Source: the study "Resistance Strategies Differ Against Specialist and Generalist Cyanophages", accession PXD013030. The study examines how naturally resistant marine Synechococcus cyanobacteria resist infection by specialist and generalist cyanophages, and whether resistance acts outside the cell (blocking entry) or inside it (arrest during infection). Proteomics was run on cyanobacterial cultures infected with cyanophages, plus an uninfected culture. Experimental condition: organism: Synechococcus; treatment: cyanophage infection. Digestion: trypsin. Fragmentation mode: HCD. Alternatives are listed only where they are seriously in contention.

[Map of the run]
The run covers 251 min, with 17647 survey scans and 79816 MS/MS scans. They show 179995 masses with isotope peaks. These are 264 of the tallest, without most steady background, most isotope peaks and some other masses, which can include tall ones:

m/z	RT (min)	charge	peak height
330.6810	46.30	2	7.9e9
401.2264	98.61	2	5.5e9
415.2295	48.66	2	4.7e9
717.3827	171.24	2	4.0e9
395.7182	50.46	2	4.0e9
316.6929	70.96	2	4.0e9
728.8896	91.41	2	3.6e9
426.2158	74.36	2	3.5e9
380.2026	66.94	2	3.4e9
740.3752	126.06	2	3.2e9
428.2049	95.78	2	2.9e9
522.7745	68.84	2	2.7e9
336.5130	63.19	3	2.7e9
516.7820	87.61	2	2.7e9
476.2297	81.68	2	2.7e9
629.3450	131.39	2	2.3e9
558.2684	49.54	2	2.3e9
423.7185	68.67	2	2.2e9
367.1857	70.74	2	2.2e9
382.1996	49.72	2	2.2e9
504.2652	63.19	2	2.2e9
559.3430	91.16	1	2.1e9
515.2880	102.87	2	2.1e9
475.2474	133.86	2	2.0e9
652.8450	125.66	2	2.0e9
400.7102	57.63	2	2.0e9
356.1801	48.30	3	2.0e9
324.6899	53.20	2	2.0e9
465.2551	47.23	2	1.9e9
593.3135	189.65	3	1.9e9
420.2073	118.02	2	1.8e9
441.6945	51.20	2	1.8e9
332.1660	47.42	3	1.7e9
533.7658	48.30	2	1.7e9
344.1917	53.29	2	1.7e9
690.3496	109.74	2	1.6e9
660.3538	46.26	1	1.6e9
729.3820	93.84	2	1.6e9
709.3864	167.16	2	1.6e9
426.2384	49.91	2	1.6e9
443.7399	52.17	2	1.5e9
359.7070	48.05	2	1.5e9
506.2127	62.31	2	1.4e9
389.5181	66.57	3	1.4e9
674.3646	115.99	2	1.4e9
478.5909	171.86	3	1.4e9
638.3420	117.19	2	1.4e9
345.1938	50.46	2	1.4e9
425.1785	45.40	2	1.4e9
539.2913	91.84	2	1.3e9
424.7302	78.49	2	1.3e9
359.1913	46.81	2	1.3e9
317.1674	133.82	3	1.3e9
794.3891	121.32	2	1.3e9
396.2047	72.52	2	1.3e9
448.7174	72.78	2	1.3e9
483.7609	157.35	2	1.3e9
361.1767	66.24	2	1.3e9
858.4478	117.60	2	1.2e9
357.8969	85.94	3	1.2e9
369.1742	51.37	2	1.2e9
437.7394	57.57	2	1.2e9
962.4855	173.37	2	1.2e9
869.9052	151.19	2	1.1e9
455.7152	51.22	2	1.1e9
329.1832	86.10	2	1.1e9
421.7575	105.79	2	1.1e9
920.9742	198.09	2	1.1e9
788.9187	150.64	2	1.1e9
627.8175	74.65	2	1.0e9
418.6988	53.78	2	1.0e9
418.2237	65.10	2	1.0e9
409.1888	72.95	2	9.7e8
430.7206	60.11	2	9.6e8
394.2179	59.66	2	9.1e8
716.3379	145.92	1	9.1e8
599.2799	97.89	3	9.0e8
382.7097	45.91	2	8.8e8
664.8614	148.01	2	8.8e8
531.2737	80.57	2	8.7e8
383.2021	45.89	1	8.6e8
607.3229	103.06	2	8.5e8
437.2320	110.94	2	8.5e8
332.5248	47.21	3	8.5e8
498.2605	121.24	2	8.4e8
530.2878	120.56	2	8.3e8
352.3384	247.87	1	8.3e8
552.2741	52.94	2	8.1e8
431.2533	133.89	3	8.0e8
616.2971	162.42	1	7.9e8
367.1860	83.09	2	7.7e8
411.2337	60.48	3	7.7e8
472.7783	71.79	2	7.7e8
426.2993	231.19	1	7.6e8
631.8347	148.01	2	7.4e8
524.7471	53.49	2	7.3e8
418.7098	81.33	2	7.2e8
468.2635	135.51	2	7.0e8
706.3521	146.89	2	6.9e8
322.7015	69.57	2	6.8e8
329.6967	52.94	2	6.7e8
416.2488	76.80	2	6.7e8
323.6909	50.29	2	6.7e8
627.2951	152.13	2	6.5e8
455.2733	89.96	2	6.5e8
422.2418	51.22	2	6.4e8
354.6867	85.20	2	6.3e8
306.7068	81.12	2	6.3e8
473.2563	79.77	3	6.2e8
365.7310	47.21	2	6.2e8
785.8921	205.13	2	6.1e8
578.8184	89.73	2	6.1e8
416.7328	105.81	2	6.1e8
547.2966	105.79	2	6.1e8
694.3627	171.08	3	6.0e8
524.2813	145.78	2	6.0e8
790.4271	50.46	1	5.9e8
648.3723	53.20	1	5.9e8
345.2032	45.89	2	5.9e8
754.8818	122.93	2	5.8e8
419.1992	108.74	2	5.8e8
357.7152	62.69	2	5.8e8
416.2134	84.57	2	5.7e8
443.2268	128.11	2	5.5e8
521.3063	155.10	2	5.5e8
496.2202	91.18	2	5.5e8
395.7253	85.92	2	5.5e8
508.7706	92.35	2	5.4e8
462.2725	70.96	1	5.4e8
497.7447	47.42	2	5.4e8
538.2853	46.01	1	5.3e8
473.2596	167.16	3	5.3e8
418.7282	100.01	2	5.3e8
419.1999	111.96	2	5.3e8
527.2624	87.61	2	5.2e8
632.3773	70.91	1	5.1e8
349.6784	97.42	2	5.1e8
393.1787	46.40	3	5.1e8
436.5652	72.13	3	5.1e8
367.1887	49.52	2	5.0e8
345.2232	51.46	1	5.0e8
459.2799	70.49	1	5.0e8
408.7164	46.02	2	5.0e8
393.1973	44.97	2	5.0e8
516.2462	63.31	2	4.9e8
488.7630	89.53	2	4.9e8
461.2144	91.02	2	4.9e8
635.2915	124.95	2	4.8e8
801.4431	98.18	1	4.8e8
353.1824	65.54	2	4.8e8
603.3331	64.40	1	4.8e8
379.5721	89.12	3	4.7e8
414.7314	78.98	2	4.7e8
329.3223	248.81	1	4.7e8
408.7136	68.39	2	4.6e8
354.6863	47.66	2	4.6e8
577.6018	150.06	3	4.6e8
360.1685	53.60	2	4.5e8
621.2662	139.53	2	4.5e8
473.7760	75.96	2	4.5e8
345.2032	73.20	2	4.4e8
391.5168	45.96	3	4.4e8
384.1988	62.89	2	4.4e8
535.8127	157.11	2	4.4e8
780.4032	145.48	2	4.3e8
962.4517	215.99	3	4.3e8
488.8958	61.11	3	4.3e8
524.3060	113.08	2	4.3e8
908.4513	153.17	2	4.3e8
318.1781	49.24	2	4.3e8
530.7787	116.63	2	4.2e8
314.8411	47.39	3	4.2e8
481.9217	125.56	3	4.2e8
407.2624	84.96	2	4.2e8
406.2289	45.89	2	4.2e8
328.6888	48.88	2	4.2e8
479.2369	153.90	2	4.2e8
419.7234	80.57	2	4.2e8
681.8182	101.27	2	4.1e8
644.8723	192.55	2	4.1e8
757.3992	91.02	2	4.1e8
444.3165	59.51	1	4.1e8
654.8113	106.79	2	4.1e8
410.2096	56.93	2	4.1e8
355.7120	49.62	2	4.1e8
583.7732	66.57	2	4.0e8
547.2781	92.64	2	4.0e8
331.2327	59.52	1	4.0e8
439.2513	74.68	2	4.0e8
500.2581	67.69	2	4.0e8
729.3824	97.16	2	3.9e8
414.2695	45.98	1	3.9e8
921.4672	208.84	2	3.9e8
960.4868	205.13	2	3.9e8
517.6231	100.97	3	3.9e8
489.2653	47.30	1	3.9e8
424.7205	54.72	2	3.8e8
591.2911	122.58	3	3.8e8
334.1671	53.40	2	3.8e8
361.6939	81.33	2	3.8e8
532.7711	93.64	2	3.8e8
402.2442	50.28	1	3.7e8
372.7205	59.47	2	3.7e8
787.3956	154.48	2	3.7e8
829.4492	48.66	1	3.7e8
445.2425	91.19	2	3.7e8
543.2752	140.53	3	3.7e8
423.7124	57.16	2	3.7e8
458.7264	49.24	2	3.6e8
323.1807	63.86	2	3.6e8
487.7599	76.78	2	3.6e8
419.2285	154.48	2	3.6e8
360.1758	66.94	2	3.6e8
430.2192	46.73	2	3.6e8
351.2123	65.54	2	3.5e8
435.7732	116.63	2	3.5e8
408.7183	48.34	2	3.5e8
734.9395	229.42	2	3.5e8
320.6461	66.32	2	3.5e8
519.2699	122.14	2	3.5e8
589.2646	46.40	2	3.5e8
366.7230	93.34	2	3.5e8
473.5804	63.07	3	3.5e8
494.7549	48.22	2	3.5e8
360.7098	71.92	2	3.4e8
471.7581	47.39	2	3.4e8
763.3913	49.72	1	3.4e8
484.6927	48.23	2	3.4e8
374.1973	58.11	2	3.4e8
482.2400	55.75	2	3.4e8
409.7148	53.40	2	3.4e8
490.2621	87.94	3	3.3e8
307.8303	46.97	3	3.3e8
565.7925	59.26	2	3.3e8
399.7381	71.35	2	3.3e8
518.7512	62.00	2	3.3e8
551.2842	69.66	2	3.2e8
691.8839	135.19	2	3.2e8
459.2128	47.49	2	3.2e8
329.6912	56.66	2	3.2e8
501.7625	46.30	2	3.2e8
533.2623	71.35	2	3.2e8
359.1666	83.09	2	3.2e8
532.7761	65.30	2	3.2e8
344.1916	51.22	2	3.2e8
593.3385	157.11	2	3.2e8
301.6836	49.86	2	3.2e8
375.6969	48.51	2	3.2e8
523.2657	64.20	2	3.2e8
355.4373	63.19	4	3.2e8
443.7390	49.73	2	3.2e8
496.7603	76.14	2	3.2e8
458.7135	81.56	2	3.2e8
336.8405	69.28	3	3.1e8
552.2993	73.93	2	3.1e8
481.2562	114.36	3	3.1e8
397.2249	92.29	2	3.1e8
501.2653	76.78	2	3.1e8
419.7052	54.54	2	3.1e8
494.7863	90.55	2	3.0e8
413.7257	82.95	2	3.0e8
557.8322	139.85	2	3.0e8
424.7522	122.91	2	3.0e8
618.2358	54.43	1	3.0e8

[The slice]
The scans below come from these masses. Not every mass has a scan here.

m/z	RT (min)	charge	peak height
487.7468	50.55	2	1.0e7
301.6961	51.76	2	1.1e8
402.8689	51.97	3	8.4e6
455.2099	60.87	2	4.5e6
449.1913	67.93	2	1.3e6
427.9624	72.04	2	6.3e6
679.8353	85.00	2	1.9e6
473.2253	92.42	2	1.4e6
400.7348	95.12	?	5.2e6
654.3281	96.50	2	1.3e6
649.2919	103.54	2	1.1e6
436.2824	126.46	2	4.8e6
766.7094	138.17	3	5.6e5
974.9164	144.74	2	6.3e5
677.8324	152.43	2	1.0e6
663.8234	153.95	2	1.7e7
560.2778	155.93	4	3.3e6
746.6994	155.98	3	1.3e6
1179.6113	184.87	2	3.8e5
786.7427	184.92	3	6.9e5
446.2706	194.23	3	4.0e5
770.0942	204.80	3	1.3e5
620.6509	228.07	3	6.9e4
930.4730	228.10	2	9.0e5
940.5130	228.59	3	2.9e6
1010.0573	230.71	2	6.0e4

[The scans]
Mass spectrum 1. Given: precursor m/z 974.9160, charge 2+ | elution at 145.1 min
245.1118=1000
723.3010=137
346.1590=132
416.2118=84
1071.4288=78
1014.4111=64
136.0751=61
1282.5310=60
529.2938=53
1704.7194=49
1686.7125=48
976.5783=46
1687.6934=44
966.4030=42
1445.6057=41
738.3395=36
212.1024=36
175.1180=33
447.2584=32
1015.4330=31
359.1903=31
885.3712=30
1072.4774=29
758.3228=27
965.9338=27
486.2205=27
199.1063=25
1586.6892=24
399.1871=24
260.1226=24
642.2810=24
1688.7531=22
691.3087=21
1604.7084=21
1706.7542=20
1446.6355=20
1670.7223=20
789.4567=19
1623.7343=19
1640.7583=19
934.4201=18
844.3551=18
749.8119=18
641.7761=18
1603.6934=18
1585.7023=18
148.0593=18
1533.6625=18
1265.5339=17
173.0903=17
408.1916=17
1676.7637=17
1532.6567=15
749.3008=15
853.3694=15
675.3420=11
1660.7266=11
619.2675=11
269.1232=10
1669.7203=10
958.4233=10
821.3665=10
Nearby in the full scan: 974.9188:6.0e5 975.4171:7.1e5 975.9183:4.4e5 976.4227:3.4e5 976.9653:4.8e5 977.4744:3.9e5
Interpretation: FPYTTQM(+15.99)EGPNYSATPE
ID confidence: confident
Assignments: Y immonium 136.0751, y1 148.0593, int(AT) 173.0903, int(TP) 199.1063, int(PN) 212.1024, y2 245.1118, int(SAT) 260.1226, int(GPN) 269.1232, y3 346.1590, y4-H2O 399.1871, b3 408.1916, y5-H2O 486.2205, b6 738.3395, b7 885.3712, precursor-NH3^2 966.4030, b8 1014.4111, b9 1071.4288, b11-NH3 1265.5339, b11 1282.5310, b12 1445.6057, b13 1532.6567, b13 M+1 1533.6625, b14 1603.6934, b14 M+1 1604.7084, b15-H2O 1686.7125, b15-NH3 1687.6934, b15 1704.7194

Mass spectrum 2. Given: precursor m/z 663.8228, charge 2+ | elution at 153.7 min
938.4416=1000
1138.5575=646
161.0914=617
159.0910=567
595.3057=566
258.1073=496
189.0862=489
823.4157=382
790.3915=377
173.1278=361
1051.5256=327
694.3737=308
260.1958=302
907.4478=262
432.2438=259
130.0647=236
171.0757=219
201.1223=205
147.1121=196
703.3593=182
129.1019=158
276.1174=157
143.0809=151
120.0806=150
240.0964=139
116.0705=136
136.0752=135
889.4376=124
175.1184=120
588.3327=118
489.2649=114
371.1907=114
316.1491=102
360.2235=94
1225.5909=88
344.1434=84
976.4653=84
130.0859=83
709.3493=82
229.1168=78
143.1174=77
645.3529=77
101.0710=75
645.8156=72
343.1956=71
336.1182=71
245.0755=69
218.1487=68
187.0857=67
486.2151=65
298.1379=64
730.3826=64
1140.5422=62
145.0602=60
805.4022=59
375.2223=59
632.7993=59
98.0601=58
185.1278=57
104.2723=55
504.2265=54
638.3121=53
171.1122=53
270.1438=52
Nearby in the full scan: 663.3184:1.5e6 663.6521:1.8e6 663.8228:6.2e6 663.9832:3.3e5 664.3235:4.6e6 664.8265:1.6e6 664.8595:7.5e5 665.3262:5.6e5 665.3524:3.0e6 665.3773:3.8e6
Interpretation: TSSLDEVYGDLK
ID confidence: confident
Assignments: y1-H2O 129.1019, y1-NH3 130.0859, Y immonium 136.0752, y1 147.1121, a2 161.0914, b2-H2O 171.0757, int(SL-CO) 173.1278, b2 189.0862, int(SL) 201.1223, int(LD) 229.1168, int(DE) 245.0755, b3-H2O 258.1073, y2 260.1958, b3 276.1174, int(SLD-H2O) 298.1379, int(SLD) 316.1491, int(YGD) 336.1182, int(DEV) 344.1434, b4-H2O 371.1907, y3 375.2223, y4 432.2438, b5-H2O 486.2151, b5 504.2265, y5 595.3057, y6 694.3737, y7-H2O 805.4022, y7 823.4157, y8 938.4416, y9 1051.5256, y10 1138.5575, y11 1225.5909

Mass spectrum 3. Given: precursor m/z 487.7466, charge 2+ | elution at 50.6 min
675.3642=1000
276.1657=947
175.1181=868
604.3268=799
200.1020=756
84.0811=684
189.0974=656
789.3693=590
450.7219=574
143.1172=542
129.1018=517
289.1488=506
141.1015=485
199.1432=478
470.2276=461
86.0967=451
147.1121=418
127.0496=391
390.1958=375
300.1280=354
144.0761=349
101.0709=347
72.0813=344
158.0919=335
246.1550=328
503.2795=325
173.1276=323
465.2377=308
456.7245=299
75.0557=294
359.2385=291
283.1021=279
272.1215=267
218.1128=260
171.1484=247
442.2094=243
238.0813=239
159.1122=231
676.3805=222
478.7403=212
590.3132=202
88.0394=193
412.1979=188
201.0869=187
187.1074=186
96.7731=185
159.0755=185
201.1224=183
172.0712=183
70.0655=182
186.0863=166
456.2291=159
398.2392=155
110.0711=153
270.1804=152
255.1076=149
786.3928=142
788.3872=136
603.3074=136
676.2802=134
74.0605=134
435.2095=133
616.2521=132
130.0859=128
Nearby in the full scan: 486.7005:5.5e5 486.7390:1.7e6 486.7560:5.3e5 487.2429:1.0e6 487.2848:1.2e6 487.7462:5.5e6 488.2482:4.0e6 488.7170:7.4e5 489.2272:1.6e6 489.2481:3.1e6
Interpretation: KGE(+57.02)EDLAR
ID confidence: possible
Not ruled out: K(+57.02)GEEDLAR (unlikely); (+57.02)-KGEEDLAR (unlikely)
The fragments leave the site open.
Assignments, assuming the first: K-NH3 immonium 84.0811, L/I immonium 86.0967, D immonium 88.0394, y1-NH3 158.0919, y1 175.1181, y2 246.1550, y3 359.2385, precursor-H2O^2 478.7403, y5 603.3074, b5 616.2521, y6 789.3693

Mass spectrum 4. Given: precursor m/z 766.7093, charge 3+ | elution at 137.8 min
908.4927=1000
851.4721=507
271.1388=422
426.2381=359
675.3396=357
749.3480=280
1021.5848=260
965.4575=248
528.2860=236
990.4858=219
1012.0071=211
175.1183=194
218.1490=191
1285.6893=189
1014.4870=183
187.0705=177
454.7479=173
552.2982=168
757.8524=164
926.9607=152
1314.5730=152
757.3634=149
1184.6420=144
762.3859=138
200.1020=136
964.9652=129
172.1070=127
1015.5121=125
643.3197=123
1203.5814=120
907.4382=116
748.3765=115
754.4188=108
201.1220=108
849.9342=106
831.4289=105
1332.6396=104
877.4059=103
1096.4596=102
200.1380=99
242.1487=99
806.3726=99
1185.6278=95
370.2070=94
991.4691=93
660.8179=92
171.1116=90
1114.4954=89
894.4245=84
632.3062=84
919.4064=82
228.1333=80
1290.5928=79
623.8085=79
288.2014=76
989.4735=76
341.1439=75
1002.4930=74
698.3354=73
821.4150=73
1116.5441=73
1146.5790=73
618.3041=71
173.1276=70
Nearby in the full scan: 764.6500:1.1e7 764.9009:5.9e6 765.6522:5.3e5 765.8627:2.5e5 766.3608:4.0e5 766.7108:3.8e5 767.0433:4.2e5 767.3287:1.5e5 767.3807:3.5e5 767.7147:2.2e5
Interpretation: AAQVDDGPC(+57.02)VTYIGPGGSGHLVK
ID confidence: confident
Assignments: int(IG) 171.1116, int(AQ-CO) 172.1070, int(VT-CO) 173.1276, int(AQ) 200.1020, int(QV-CO) 200.1380, int(VT) 201.1220, int(QV) 228.1333, b3 271.1388, b4 370.2070, y9^2 426.2381, y10^2 454.7479, y8 754.4188, y16^2 821.4150, y17^2 849.9342, y9 851.4721, y18^2 907.4382, y10 908.4927, y19^2 964.9652, y20^2 1014.4870, y11 1021.5848, b11-H2O 1096.4596, b11 1114.4954, y12 1184.6420, y13 1285.6893

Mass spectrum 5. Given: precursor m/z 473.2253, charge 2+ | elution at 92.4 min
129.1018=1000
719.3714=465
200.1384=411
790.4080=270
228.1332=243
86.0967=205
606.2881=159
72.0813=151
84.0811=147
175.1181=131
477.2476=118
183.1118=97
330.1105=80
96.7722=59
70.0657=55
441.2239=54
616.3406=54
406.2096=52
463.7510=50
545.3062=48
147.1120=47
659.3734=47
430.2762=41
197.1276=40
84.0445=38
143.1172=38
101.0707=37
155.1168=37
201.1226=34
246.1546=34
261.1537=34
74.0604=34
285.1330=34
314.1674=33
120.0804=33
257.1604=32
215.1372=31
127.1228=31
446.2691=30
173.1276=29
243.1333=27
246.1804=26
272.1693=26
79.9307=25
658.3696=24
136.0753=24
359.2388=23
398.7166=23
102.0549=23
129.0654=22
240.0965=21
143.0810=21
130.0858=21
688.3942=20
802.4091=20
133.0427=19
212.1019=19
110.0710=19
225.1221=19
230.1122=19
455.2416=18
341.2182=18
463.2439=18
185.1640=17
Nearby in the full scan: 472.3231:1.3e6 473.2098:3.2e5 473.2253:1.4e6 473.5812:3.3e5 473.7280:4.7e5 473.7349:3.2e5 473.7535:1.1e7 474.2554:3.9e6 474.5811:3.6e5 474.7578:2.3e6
Interpretation: (-17.03)-QAM(+15.99)ADALAR
ID confidence: probable
Assignments: a1 84.0445, L/I immonium 86.0967, Q immonium 101.0707, y1 175.1181, y2 246.1546, b3 330.1105, y3 359.2388, y4 430.2762, precursor-CH4SO^2 441.2239, y5 545.3062, y6 616.3406

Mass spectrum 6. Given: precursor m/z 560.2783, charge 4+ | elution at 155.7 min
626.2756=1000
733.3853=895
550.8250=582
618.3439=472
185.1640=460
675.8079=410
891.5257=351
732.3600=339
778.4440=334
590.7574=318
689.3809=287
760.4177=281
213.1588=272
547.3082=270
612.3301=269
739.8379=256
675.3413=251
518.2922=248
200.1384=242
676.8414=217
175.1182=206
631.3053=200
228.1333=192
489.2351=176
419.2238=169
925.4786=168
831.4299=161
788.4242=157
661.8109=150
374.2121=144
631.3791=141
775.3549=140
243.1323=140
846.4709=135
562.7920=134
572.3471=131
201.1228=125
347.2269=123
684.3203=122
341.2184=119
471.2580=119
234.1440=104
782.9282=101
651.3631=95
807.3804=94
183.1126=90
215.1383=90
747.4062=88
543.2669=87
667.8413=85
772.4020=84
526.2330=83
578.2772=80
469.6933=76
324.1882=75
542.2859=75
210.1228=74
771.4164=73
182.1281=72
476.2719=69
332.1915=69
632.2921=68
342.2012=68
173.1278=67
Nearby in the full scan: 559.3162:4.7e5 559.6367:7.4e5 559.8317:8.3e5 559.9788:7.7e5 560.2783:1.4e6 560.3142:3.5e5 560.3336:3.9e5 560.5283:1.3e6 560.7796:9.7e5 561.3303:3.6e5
Interpretation: GGHQGSNYHLEAVQAAAAELSK
ID confidence: confident
Assignments: y2 234.1440, y3 347.2269, b9^2 469.6933, y4 476.2719, b10^2 526.2330, y5 547.3082, b11^2 590.7574, y6 618.3439, b12^2 626.2756, b13^2 675.8079, y7 689.3809, b14^2 739.8379, y8 760.4177, b15^2 775.3549

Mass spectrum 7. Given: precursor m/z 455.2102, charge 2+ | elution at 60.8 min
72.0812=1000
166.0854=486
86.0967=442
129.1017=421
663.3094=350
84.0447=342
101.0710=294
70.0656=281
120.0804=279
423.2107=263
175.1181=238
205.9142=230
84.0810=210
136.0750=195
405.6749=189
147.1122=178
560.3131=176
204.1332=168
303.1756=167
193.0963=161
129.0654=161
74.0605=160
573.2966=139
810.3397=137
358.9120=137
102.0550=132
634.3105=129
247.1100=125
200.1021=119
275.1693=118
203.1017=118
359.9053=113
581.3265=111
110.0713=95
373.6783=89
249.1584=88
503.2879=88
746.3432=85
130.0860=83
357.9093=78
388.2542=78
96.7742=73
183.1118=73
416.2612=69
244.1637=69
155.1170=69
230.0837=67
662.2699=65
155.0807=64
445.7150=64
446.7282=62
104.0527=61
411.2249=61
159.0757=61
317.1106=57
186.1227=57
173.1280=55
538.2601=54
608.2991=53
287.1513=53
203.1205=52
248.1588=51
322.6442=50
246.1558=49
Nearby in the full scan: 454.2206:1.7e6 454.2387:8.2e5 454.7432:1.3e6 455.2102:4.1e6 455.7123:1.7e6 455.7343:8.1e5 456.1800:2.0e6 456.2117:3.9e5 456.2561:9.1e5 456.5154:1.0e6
Interpretation: VM(+15.99)C(+57.02)DLAGK
ID confidence: confident
Assignments: V immonium 72.0812, K-NH3 immonium 84.0810, L/I immonium 86.0967, M immonium 104.0527, y1-H2O 129.1017, y1-NH3 130.0860, y1 147.1122, b2-CH4SO 183.1118, y2-H2O 186.1227, y2 204.1332, b2 247.1100, y3 275.1693, y7-CH4SO^2 373.6783, y4 388.2542, y7^2 405.6749, precursor-CH4SO^2 423.2107, y6 663.3094, y7-CH4SO 746.3432, y7 810.3397

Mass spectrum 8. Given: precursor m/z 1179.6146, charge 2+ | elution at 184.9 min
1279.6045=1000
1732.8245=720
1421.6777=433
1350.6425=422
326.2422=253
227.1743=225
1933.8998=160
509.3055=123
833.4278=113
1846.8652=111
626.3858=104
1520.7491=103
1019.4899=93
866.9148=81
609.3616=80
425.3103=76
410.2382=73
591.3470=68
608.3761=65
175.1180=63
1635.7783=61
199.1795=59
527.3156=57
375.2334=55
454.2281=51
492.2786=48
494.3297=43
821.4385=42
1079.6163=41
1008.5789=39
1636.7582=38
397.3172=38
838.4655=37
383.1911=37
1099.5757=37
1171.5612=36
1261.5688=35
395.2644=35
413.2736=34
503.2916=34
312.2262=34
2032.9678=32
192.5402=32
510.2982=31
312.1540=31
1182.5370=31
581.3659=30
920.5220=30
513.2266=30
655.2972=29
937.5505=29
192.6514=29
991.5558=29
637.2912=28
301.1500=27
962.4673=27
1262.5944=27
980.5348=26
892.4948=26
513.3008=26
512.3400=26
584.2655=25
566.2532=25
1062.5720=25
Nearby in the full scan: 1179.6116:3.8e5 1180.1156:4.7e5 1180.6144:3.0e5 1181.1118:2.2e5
Interpretation: ILVVSNPDVAAPYGEGC(+57.02)LQSLR
ID confidence: confident
Assignments: y1 175.1180, a2 199.1795, b2 227.1743, int(VSN) 301.1500, int(PDV) 312.1540, int(LVV) 312.2262, b3 326.2422, y3 375.2334, int(PDVA) 383.1911, a4 397.3172, b4 425.3103, int(PDVAA) 454.2281, b5-H2O 494.3297, y4 503.2916, b5 512.3400, b6-H2O 608.3761, b6-NH3 609.3616, b6 626.3858, b8-NH3 821.4385, y7 833.4278, b8 838.4655, y16^2 866.9148, y8 962.4673, y9 1019.4899, b11-NH3 1062.5720, y11 1279.6045, y12 1350.6425, y13 1421.6777, y14 1520.7491, y15 1635.7783, y16 1732.8245, y17 1846.8652, y18 1933.8998, y19 2032.9678

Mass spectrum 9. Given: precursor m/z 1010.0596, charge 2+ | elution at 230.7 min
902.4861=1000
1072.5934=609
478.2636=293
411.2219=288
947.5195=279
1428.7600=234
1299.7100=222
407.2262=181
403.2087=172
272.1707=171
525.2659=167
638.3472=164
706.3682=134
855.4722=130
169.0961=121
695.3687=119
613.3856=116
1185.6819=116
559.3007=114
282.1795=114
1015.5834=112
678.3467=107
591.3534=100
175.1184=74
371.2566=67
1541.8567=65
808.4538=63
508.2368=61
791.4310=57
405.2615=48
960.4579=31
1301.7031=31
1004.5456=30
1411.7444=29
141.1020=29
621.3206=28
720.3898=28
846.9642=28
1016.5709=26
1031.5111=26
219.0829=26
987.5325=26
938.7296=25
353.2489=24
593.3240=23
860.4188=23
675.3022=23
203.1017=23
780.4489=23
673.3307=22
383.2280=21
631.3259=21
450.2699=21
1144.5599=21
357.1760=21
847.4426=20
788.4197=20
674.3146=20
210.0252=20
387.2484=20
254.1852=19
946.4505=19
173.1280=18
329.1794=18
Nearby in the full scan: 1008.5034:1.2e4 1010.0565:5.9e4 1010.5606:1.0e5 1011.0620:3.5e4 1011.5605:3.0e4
Interpretation: (-17.03)-QVVPALENLGLPVFGVMPR
ID confidence: confident
Assignments: int(PA-CO) 141.1020, int(PA) 169.0961, y1 175.1184, y2 272.1707, a3 282.1795, int(LEN) 357.1760, y3 403.2087, b4 407.2262, int(PALE) 411.2219, a5 450.2699, b5 478.2636, int(PALEN) 525.2659, y5 559.3007, b6 591.3534, int(PVFGVM) 631.3259, int(PALENL) 638.3472, y6 706.3682, b7 720.3898, y7-NH3 788.4197, y16-NH3^2 846.9642, y16^2 855.4722, y8 902.4861, b9 947.5195, b10 1004.5456, y9 1015.5834, y10 1072.5934, y11 1185.6819, y12 1299.7100, y13-NH3 1411.7444, y13 1428.7600, y14 1541.8567

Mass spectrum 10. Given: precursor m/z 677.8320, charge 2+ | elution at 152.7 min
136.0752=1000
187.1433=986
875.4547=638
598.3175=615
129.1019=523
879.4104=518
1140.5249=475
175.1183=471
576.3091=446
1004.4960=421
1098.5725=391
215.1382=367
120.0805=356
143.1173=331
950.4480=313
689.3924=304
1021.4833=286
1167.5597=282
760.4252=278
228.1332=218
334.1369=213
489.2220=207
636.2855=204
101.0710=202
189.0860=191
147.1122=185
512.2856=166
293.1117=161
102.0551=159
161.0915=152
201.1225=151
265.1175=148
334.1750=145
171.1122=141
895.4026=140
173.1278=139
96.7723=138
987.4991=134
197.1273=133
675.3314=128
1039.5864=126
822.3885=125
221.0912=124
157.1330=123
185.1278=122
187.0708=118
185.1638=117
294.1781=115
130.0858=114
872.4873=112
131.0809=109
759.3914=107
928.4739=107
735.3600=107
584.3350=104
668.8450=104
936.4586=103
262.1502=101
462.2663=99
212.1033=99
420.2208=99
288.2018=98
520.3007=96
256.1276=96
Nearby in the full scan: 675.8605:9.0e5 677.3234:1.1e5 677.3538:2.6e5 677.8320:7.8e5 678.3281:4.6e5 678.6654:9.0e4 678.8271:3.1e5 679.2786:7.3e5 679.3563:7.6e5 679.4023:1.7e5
Interpretation: YGIAAGSVFPGC(+57.02)R
ID confidence: confident
Assignments: F immonium 120.0805, Y immonium 136.0752, y1 175.1183, b2 221.0912, b3 334.1750, y4 489.2220, y5 636.2855, y6 735.3600, y7 822.3885, y8 879.4104, y9 950.4480, y10 1021.4833
Looks chimeric with: TSYEDAINSLSR (2+, m/z 678.32): b2 189.0860, y2 262.1502, y4 462.2663, y5 576.3091, y6 689.3924, y7 760.4252, y8 875.4547, y9 1004.4960, y10 1167.5597

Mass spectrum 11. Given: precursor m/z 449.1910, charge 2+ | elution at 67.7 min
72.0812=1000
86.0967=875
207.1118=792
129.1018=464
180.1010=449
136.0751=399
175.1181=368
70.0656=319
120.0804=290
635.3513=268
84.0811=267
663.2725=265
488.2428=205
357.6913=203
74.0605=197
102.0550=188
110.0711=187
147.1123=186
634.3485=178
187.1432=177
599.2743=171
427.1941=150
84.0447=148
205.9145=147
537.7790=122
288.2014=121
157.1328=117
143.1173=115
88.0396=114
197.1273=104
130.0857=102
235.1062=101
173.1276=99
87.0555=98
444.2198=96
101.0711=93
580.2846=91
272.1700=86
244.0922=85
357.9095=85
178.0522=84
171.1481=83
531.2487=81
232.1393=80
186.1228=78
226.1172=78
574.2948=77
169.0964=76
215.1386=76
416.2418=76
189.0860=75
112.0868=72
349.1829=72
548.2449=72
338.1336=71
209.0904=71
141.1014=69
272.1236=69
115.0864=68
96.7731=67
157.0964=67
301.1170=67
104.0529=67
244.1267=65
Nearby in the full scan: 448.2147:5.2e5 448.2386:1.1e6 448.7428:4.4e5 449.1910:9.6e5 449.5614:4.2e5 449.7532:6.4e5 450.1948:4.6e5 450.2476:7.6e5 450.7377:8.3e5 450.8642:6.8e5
Interpretation: SFDEM(+15.99)PR
ID confidence: confident
Assignments: P immonium 70.0656, E-H2O immonium 84.0447, D immonium 88.0396, E immonium 102.0550, M immonium 104.0529, R-NH3 immonium 112.0868, F immonium 120.0804, y1 175.1181, a2 207.1118, b2 235.1062, y2 272.1700, y4 548.2449, y5-CH4SO 599.2743, y5 663.2725

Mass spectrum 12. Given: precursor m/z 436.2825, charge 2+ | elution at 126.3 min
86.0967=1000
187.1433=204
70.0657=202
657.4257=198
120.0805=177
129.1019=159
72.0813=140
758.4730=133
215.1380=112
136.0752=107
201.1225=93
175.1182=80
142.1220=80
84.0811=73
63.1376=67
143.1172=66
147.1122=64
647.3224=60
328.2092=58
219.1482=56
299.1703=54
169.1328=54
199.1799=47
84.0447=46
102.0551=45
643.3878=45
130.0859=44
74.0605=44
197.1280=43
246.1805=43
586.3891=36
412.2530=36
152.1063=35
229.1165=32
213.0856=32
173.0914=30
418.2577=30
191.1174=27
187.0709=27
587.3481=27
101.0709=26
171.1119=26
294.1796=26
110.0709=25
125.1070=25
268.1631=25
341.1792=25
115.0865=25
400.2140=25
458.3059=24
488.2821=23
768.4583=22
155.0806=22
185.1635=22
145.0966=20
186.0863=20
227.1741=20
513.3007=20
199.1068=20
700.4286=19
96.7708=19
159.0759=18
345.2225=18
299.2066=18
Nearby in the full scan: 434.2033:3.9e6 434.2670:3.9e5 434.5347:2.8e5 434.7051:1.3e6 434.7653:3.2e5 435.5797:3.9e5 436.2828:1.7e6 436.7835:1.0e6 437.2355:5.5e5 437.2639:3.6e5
Interpretation: LTANLLVK
ID confidence: confident
Assignments: V immonium 72.0813, T immonium 74.0605, K-NH3 immonium 84.0811, L/I immonium 86.0967, y1-H2O 129.1019, y1-NH3 130.0859, int(TA-CO) 145.0966, y1 147.1122, int(TA-H2O) 155.0806, int(TA) 173.0914, int(AN) 186.0863, a2 187.1433, b2-H2O 197.1280, int(LL-CO) 199.1799, b2 215.1380, int(LL) 227.1741, y2 246.1805, b3-H2O 268.1631, int(ANL) 299.1703, b4 400.2140, int(ANLL) 412.2530, b5 513.3007, y5 586.3891, y6 657.4257, y7 758.4730

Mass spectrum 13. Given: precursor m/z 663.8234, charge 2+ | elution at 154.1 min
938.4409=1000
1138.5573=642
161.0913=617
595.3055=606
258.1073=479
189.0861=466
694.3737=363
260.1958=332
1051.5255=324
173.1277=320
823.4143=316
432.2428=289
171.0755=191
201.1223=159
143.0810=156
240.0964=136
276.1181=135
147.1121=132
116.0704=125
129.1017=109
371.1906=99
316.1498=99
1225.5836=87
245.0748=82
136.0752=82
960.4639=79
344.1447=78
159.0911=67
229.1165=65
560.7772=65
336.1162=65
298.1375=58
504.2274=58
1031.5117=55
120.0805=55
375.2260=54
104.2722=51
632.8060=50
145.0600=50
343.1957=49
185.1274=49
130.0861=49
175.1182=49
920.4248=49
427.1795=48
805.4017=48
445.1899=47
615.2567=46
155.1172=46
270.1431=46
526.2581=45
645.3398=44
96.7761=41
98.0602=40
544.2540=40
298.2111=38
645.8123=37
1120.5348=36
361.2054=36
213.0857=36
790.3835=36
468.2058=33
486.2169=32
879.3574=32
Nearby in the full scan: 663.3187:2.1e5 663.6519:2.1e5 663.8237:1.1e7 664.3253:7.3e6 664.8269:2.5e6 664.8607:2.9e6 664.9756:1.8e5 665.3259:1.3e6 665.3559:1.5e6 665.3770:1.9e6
The same precursor as scan 2 and at about the same time. Recurring here: scan 2's y4, y5, y6, y7, y8, y9, y10 and y11.
Interpretation: TSSLDEVYGDLK
ID confidence: confident
Assignments: y1-H2O 129.1017, y1-NH3 130.0861, Y immonium 136.0752, y1 147.1121, a2 161.0913, b2-H2O 171.0755, int(SL-CO) 173.1277, b2 189.0861, int(SL) 201.1223, int(LD) 229.1165, int(DE) 245.0748, b3-H2O 258.1073, y2 260.1958, b3 276.1181, int(SLD-H2O) 298.1375, int(SLD) 316.1498, int(YGD) 336.1162, int(DEV) 344.1447, b4-H2O 371.1906, y3 375.2260, y4 432.2428, int(SLDE) 445.1899, b5-H2O 486.2169, b5 504.2274, y10-H2O^2 560.7772, y5 595.3055, b6-H2O 615.2567, y6 694.3737, y7-H2O 805.4017, y7 823.4143, y8-H2O 920.4248, y8 938.4409, y9 1051.5255, y10 1138.5573, y11 1225.5836

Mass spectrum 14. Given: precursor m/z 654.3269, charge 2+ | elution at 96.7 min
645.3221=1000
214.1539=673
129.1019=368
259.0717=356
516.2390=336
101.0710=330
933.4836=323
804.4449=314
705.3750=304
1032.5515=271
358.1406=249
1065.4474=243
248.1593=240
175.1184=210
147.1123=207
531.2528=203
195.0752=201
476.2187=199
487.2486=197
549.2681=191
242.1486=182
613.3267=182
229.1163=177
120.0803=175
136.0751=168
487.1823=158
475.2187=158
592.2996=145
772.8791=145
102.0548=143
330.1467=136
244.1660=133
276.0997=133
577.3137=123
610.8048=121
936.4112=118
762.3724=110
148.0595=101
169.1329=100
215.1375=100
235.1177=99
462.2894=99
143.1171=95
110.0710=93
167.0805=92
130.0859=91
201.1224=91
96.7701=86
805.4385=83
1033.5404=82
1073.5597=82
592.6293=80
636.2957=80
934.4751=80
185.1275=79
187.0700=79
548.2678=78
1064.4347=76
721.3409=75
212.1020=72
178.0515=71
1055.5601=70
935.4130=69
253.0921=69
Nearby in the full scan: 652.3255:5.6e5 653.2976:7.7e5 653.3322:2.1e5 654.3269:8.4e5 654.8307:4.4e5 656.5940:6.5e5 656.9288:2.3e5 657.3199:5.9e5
Interpretation: QM(+15.99)VEVQDTITK
ID confidence: confident
Assignments: a1 101.0710, E immonium 102.0548, y1-H2O 129.1019, y1-NH3 130.0859, y1 147.1123, b2-CH4SO 212.1020, y2 248.1593, b2-NH3 259.0717, b2 276.0997, b3-NH3 358.1406, y4 462.2894, int(M(+15.99)VEV) 475.2187, b4-NH3 487.1823, y5 577.3137, precursor-H2O^2 645.3221, y6 705.3750, y7 804.4449, y8 933.4836, y9 1032.5515

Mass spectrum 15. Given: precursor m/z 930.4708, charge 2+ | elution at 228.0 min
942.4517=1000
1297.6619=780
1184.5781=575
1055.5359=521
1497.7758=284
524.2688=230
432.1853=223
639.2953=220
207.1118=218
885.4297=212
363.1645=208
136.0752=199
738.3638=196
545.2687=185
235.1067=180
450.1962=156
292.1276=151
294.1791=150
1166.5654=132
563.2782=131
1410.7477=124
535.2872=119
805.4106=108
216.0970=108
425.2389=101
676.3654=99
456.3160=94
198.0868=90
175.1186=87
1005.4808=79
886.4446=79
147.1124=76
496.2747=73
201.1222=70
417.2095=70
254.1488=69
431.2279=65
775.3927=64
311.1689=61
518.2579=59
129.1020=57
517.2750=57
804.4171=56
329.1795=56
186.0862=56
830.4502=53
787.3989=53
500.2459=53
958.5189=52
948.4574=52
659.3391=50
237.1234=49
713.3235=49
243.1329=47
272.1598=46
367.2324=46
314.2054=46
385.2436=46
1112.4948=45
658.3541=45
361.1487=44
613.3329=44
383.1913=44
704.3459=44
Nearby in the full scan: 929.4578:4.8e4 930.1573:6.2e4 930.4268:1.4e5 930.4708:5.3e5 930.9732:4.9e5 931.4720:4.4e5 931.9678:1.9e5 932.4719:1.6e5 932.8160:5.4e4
Interpretation: AYQSLLELGFVDTEFK
ID confidence: confident
Assignments: y1-H2O 129.1020, Y immonium 136.0752, y1 147.1124, int(QS-H2O) 198.0868, int(SL) 201.1222, a2 207.1118, int(QS) 216.0970, b2 235.1067, int(LE) 243.1329, int(YQ) 292.1276, y2 294.1791, int(QSL-H2O) 311.1689, int(SLL) 314.2054, int(QSL) 329.1795, b3 363.1645, b4-H2O 432.1853, b4 450.1962, y4 524.2688, a5 535.2872, b5-H2O 545.2687, b5 563.2782, y5 639.2953, b6-H2O 658.3541, b6-NH3 659.3391, b6 676.3654, y6 738.3638, b7-H2O 787.3989, y14-H2O^2 804.4171, b7 805.4106, y7 885.4297, y15-NH3^2 886.4446, y8 942.4517, y9 1055.5359, y10-H2O 1166.5654, y10 1184.5781, y11 1297.6619, y12 1410.7477, y13 1497.7758

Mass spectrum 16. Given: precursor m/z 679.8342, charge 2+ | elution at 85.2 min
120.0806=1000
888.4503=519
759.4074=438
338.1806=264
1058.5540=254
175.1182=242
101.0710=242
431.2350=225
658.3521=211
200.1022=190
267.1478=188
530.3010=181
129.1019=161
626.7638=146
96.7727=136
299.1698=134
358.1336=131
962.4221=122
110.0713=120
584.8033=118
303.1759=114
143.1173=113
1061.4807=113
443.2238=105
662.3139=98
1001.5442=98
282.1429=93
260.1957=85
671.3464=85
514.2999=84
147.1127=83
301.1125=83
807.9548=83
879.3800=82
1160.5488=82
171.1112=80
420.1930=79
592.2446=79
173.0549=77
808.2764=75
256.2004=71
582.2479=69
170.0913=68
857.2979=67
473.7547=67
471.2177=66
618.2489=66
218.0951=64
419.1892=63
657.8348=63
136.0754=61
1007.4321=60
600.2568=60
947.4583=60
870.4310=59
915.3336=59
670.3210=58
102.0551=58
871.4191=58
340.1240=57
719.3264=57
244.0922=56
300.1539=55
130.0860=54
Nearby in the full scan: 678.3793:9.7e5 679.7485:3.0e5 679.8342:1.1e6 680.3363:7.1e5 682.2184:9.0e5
Interpretation: GDQGLETQVQQR
ID confidence: confident
Assignments: Q immonium 101.0710, E immonium 102.0551, b2 173.0549, y1 175.1182, int(GLE-H2O) 282.1429, int(QGL) 299.1698, int(GLE) 300.1539, b3 301.1125, y2 303.1759, b4-H2O 340.1240, b4 358.1336, y3 431.2350, a5 443.2238, b5 471.2177, y4 530.3010, b6-H2O 582.2479, y10-H2O^2 584.8033, b6 600.2568, y6 759.4074, y7-H2O 870.4310, y7-NH3 871.4191, y7 888.4503, y9 1058.5540

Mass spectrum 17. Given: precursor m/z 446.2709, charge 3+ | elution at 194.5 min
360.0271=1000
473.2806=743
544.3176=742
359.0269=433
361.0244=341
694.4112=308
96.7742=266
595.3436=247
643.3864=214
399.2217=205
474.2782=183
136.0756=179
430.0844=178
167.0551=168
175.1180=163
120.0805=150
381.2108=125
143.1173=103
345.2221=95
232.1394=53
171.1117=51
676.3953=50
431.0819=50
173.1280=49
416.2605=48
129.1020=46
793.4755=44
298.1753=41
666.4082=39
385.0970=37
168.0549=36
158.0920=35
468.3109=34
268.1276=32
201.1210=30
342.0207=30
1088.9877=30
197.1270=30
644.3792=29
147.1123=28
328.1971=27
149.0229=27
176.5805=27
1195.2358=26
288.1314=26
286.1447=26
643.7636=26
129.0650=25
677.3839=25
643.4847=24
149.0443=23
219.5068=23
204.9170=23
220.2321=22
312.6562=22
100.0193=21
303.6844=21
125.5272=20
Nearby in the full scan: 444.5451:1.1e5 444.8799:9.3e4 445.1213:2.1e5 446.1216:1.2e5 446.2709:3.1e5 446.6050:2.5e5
Interpretation: TPSIPVVVAGALGR
ID confidence: confident
Assignments: int(AG) 129.0650, y1-NH3 158.0920, a2 171.1117, int(SI-CO) 173.1280, y1 175.1180, int(PV) 197.1270, int(SI) 201.1210, y2 232.1394, b3-H2O 268.1276, int(PSI) 298.1753, y3-NH3 328.1971, y3 345.2221, b4-H2O 381.2108, b4 399.2217, y4 416.2605, y5 473.2806, y6 544.3176, b6 595.3436, y7 643.3864, b7-H2O 676.3953, b7 694.4112, b8 793.4755

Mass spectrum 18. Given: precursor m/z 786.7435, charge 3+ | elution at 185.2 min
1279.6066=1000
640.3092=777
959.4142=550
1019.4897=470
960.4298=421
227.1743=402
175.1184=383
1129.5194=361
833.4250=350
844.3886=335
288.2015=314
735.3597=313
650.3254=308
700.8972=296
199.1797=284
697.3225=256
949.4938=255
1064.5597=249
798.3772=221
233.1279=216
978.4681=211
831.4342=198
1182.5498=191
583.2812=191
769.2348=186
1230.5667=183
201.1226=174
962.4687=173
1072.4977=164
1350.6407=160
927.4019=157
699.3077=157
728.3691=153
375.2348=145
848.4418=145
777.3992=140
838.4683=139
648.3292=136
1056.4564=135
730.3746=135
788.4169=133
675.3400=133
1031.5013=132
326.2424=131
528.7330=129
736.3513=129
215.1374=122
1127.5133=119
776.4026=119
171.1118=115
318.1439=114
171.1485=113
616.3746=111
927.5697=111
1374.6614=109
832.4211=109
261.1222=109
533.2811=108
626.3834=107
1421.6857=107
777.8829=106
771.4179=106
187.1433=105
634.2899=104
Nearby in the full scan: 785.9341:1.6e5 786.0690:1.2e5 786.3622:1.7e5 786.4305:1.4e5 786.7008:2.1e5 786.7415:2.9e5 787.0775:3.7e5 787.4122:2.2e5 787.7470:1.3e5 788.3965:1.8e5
Same neutral mass as scan 8, in a different charge state and at about the same time. The peaks in common include that scan's y1, y3, y7, y8, y9, y11, y12 and y13.
Interpretation: ILVVSNPDVAAPYGEGC(+57.02)LQSLR
ID confidence: confident
Assignments: y1 175.1184, a2 199.1797, b2 227.1743, y2 288.2015, int(PYG) 318.1439, b3 326.2424, y3 375.2348, y5 616.3746, b6 626.3834, y11^2 640.3092, y6 776.4026, y7 833.4250, b8 838.4683, y8 962.4687, y9 1019.4897, y10 1182.5498, y11 1279.6066, y12 1350.6407, y13 1421.6857

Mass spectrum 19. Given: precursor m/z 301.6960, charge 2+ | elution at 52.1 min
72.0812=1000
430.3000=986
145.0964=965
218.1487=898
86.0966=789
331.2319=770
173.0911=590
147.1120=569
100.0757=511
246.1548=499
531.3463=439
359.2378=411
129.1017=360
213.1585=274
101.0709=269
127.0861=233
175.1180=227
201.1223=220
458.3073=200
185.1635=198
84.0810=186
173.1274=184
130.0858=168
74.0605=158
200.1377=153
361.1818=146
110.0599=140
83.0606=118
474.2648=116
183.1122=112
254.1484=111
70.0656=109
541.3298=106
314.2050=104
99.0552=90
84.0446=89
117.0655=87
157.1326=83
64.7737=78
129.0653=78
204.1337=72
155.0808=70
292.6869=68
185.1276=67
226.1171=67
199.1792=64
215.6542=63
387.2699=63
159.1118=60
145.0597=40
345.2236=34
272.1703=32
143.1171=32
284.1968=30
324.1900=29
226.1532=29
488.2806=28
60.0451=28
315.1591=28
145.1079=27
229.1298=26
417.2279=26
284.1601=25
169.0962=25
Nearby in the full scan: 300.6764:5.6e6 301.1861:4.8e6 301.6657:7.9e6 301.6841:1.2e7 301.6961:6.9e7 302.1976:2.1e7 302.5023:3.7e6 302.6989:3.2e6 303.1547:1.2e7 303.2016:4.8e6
Interpretation: no peptide assigned

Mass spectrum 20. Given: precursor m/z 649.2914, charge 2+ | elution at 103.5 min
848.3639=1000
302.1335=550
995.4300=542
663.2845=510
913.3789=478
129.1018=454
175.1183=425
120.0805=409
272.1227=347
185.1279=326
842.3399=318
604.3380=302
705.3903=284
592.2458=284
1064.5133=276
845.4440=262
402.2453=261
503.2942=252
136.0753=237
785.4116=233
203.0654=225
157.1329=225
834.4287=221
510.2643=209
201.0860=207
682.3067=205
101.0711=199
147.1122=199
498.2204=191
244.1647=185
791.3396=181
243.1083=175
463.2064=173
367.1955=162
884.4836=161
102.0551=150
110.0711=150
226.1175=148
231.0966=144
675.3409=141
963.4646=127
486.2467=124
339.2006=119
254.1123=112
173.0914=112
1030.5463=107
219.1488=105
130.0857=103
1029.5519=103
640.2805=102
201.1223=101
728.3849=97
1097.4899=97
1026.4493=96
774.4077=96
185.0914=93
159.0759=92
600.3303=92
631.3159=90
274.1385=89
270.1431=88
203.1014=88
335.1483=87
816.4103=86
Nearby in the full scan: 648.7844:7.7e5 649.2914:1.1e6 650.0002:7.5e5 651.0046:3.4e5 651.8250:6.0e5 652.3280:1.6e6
Interpretation: SDVFGQAEQC(+57.02)R isolated at M+1
ID confidence: probable
Assignments: Q immonium 101.0711, E immonium 102.0551, F immonium 120.0805, y1 175.1183, b2 203.0654, a3 274.1385, b3 302.1335, y2 335.1483, y3 463.2064, y8^2 498.2204, y4 592.2458, y5 663.2845, y6 791.3396, y7 848.3639, y8 995.4300

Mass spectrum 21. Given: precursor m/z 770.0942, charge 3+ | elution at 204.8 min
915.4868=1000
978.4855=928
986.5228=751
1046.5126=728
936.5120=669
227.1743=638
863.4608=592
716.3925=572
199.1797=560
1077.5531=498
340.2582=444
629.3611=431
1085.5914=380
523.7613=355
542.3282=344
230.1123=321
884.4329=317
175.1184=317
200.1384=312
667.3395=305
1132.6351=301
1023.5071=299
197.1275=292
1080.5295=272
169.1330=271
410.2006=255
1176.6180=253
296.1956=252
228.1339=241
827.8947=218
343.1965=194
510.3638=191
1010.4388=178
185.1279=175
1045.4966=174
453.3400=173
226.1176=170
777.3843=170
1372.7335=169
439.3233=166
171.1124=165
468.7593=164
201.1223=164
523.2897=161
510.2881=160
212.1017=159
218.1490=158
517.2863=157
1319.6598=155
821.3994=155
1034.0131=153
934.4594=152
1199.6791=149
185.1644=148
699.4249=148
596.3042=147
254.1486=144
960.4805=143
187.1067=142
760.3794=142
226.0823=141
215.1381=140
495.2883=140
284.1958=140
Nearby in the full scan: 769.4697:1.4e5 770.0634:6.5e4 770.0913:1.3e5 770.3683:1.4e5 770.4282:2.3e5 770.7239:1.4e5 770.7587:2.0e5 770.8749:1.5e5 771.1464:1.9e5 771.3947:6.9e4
Interpretation: LGVPAVEQAAPVVVDFSSPNIAK
ID confidence: probable
Assignments: b2 171.1124, y2-H2O 200.1384, y2-NH3 201.1223, y2 218.1490, int(GVP) 254.1486, int(PVV) 296.1956, int(PVVVD) 510.2881, y5 542.3282, int(PAVEQA) 596.3042, y6 629.3611, y7 716.3925, y8 863.4608, b10 936.5120, y9-H2O 960.4805, y9 978.4855, y10 1077.5531, b12 1132.6351, y11 1176.6180, y13 1372.7335
Looks chimeric with: LLLLVAPDGVSTLAR (2+, m/z 769.47): y1 175.1184, b2 227.1743, b3 340.2582, b4 453.3400, y9 915.4868, y10 986.5228, y11 1085.5914

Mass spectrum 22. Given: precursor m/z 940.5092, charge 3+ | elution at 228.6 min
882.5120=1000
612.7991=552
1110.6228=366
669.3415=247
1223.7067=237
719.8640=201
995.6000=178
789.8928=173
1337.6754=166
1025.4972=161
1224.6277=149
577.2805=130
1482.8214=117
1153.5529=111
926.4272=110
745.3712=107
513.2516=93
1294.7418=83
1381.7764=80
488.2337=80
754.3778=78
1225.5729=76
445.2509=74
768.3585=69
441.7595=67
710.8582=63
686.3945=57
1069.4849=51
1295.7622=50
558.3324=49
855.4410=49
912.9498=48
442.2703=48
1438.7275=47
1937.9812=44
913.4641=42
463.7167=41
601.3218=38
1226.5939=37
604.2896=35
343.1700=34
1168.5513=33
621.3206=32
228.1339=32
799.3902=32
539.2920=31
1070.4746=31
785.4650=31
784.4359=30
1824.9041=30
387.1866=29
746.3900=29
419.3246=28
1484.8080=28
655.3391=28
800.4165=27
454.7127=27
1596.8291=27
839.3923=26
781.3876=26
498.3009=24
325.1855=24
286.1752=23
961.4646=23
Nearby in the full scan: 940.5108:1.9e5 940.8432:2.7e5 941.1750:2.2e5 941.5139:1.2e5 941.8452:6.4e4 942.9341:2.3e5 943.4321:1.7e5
Interpretation: RGEPVNDSAVQAITSALDIPVQLGGGVR
ID confidence: probable
Assignments: int(VQ) 228.1339, int(AIT) 286.1752, int(PVQ) 325.1855, b3 343.1700, int(SALD) 387.1866, y9^2 441.7595, y5 445.2509, b9-H2O^2 454.7127, b9^2 463.7167, y10^2 498.3009, b10^2 513.2516, b5 539.2920, y6 558.3324, b11^2 577.2805, b12-NH3^2 604.2896, b12^2 612.7991, b13^2 669.3415, y7 686.3945, b14-H2O^2 710.8582, b14^2 719.8640, b15-H2O^2 754.3778, b7 768.3585, y8 785.4650, b16-H2O^2 789.8928, b17^2 855.4410, y9 882.5120, b18^2 912.9498, b9 926.4272, y10 995.6000, b10 1025.4972, y11 1110.6228, b11 1153.5529, y12 1223.7067, y13 1294.7418, b13 1337.6754, y14 1381.7764, b14 1438.7275, y15 1482.8214, b18 1824.9041, b19 1937.9812

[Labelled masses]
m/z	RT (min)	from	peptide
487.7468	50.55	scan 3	KGE(+57.02)EDLAR (only a guess)
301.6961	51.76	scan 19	unlabelled
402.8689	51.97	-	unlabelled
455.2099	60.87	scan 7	VM(+15.99)C(+57.02)DLAGK
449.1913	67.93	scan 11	SFDEM(+15.99)PR
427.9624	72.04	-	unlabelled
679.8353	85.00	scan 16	GDQGLETQVQQR
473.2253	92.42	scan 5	(-17.03)-QAM(+15.99)ADALAR
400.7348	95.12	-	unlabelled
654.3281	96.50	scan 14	QM(+15.99)VEVQDTITK
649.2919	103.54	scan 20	SDVFGQAEQC(+57.02)R isolated at M+1
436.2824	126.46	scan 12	LTANLLVK
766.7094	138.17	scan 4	AAQVDDGPC(+57.02)VTYIGPGGSGHLVK
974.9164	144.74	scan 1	FPYTTQM(+15.99)EGPNYSATPE
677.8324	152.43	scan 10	YGIAAGSVFPGC(+57.02)R
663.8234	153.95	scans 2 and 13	TSSLDEVYGDLK
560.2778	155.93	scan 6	GGHQGSNYHLEAVQAAAAELSK
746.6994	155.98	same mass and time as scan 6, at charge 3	GGHQGSNYHLEAVQAAAAELSK
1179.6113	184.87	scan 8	ILVVSNPDVAAPYGEGC(+57.02)LQSLR
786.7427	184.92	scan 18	ILVVSNPDVAAPYGEGC(+57.02)LQSLR
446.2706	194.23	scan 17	TPSIPVVVAGALGR
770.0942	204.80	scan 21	LGVPAVEQAAPVVVDFSSPNIAK
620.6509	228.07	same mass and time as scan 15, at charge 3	AYQSLLELGFVDTEFK
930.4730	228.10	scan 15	AYQSLLELGFVDTEFK
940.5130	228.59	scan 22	RGEPVNDSAVQAITSALDIPVQLGGGVR
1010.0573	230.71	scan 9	(-17.03)-QVVPALENLGLPVFGVMPR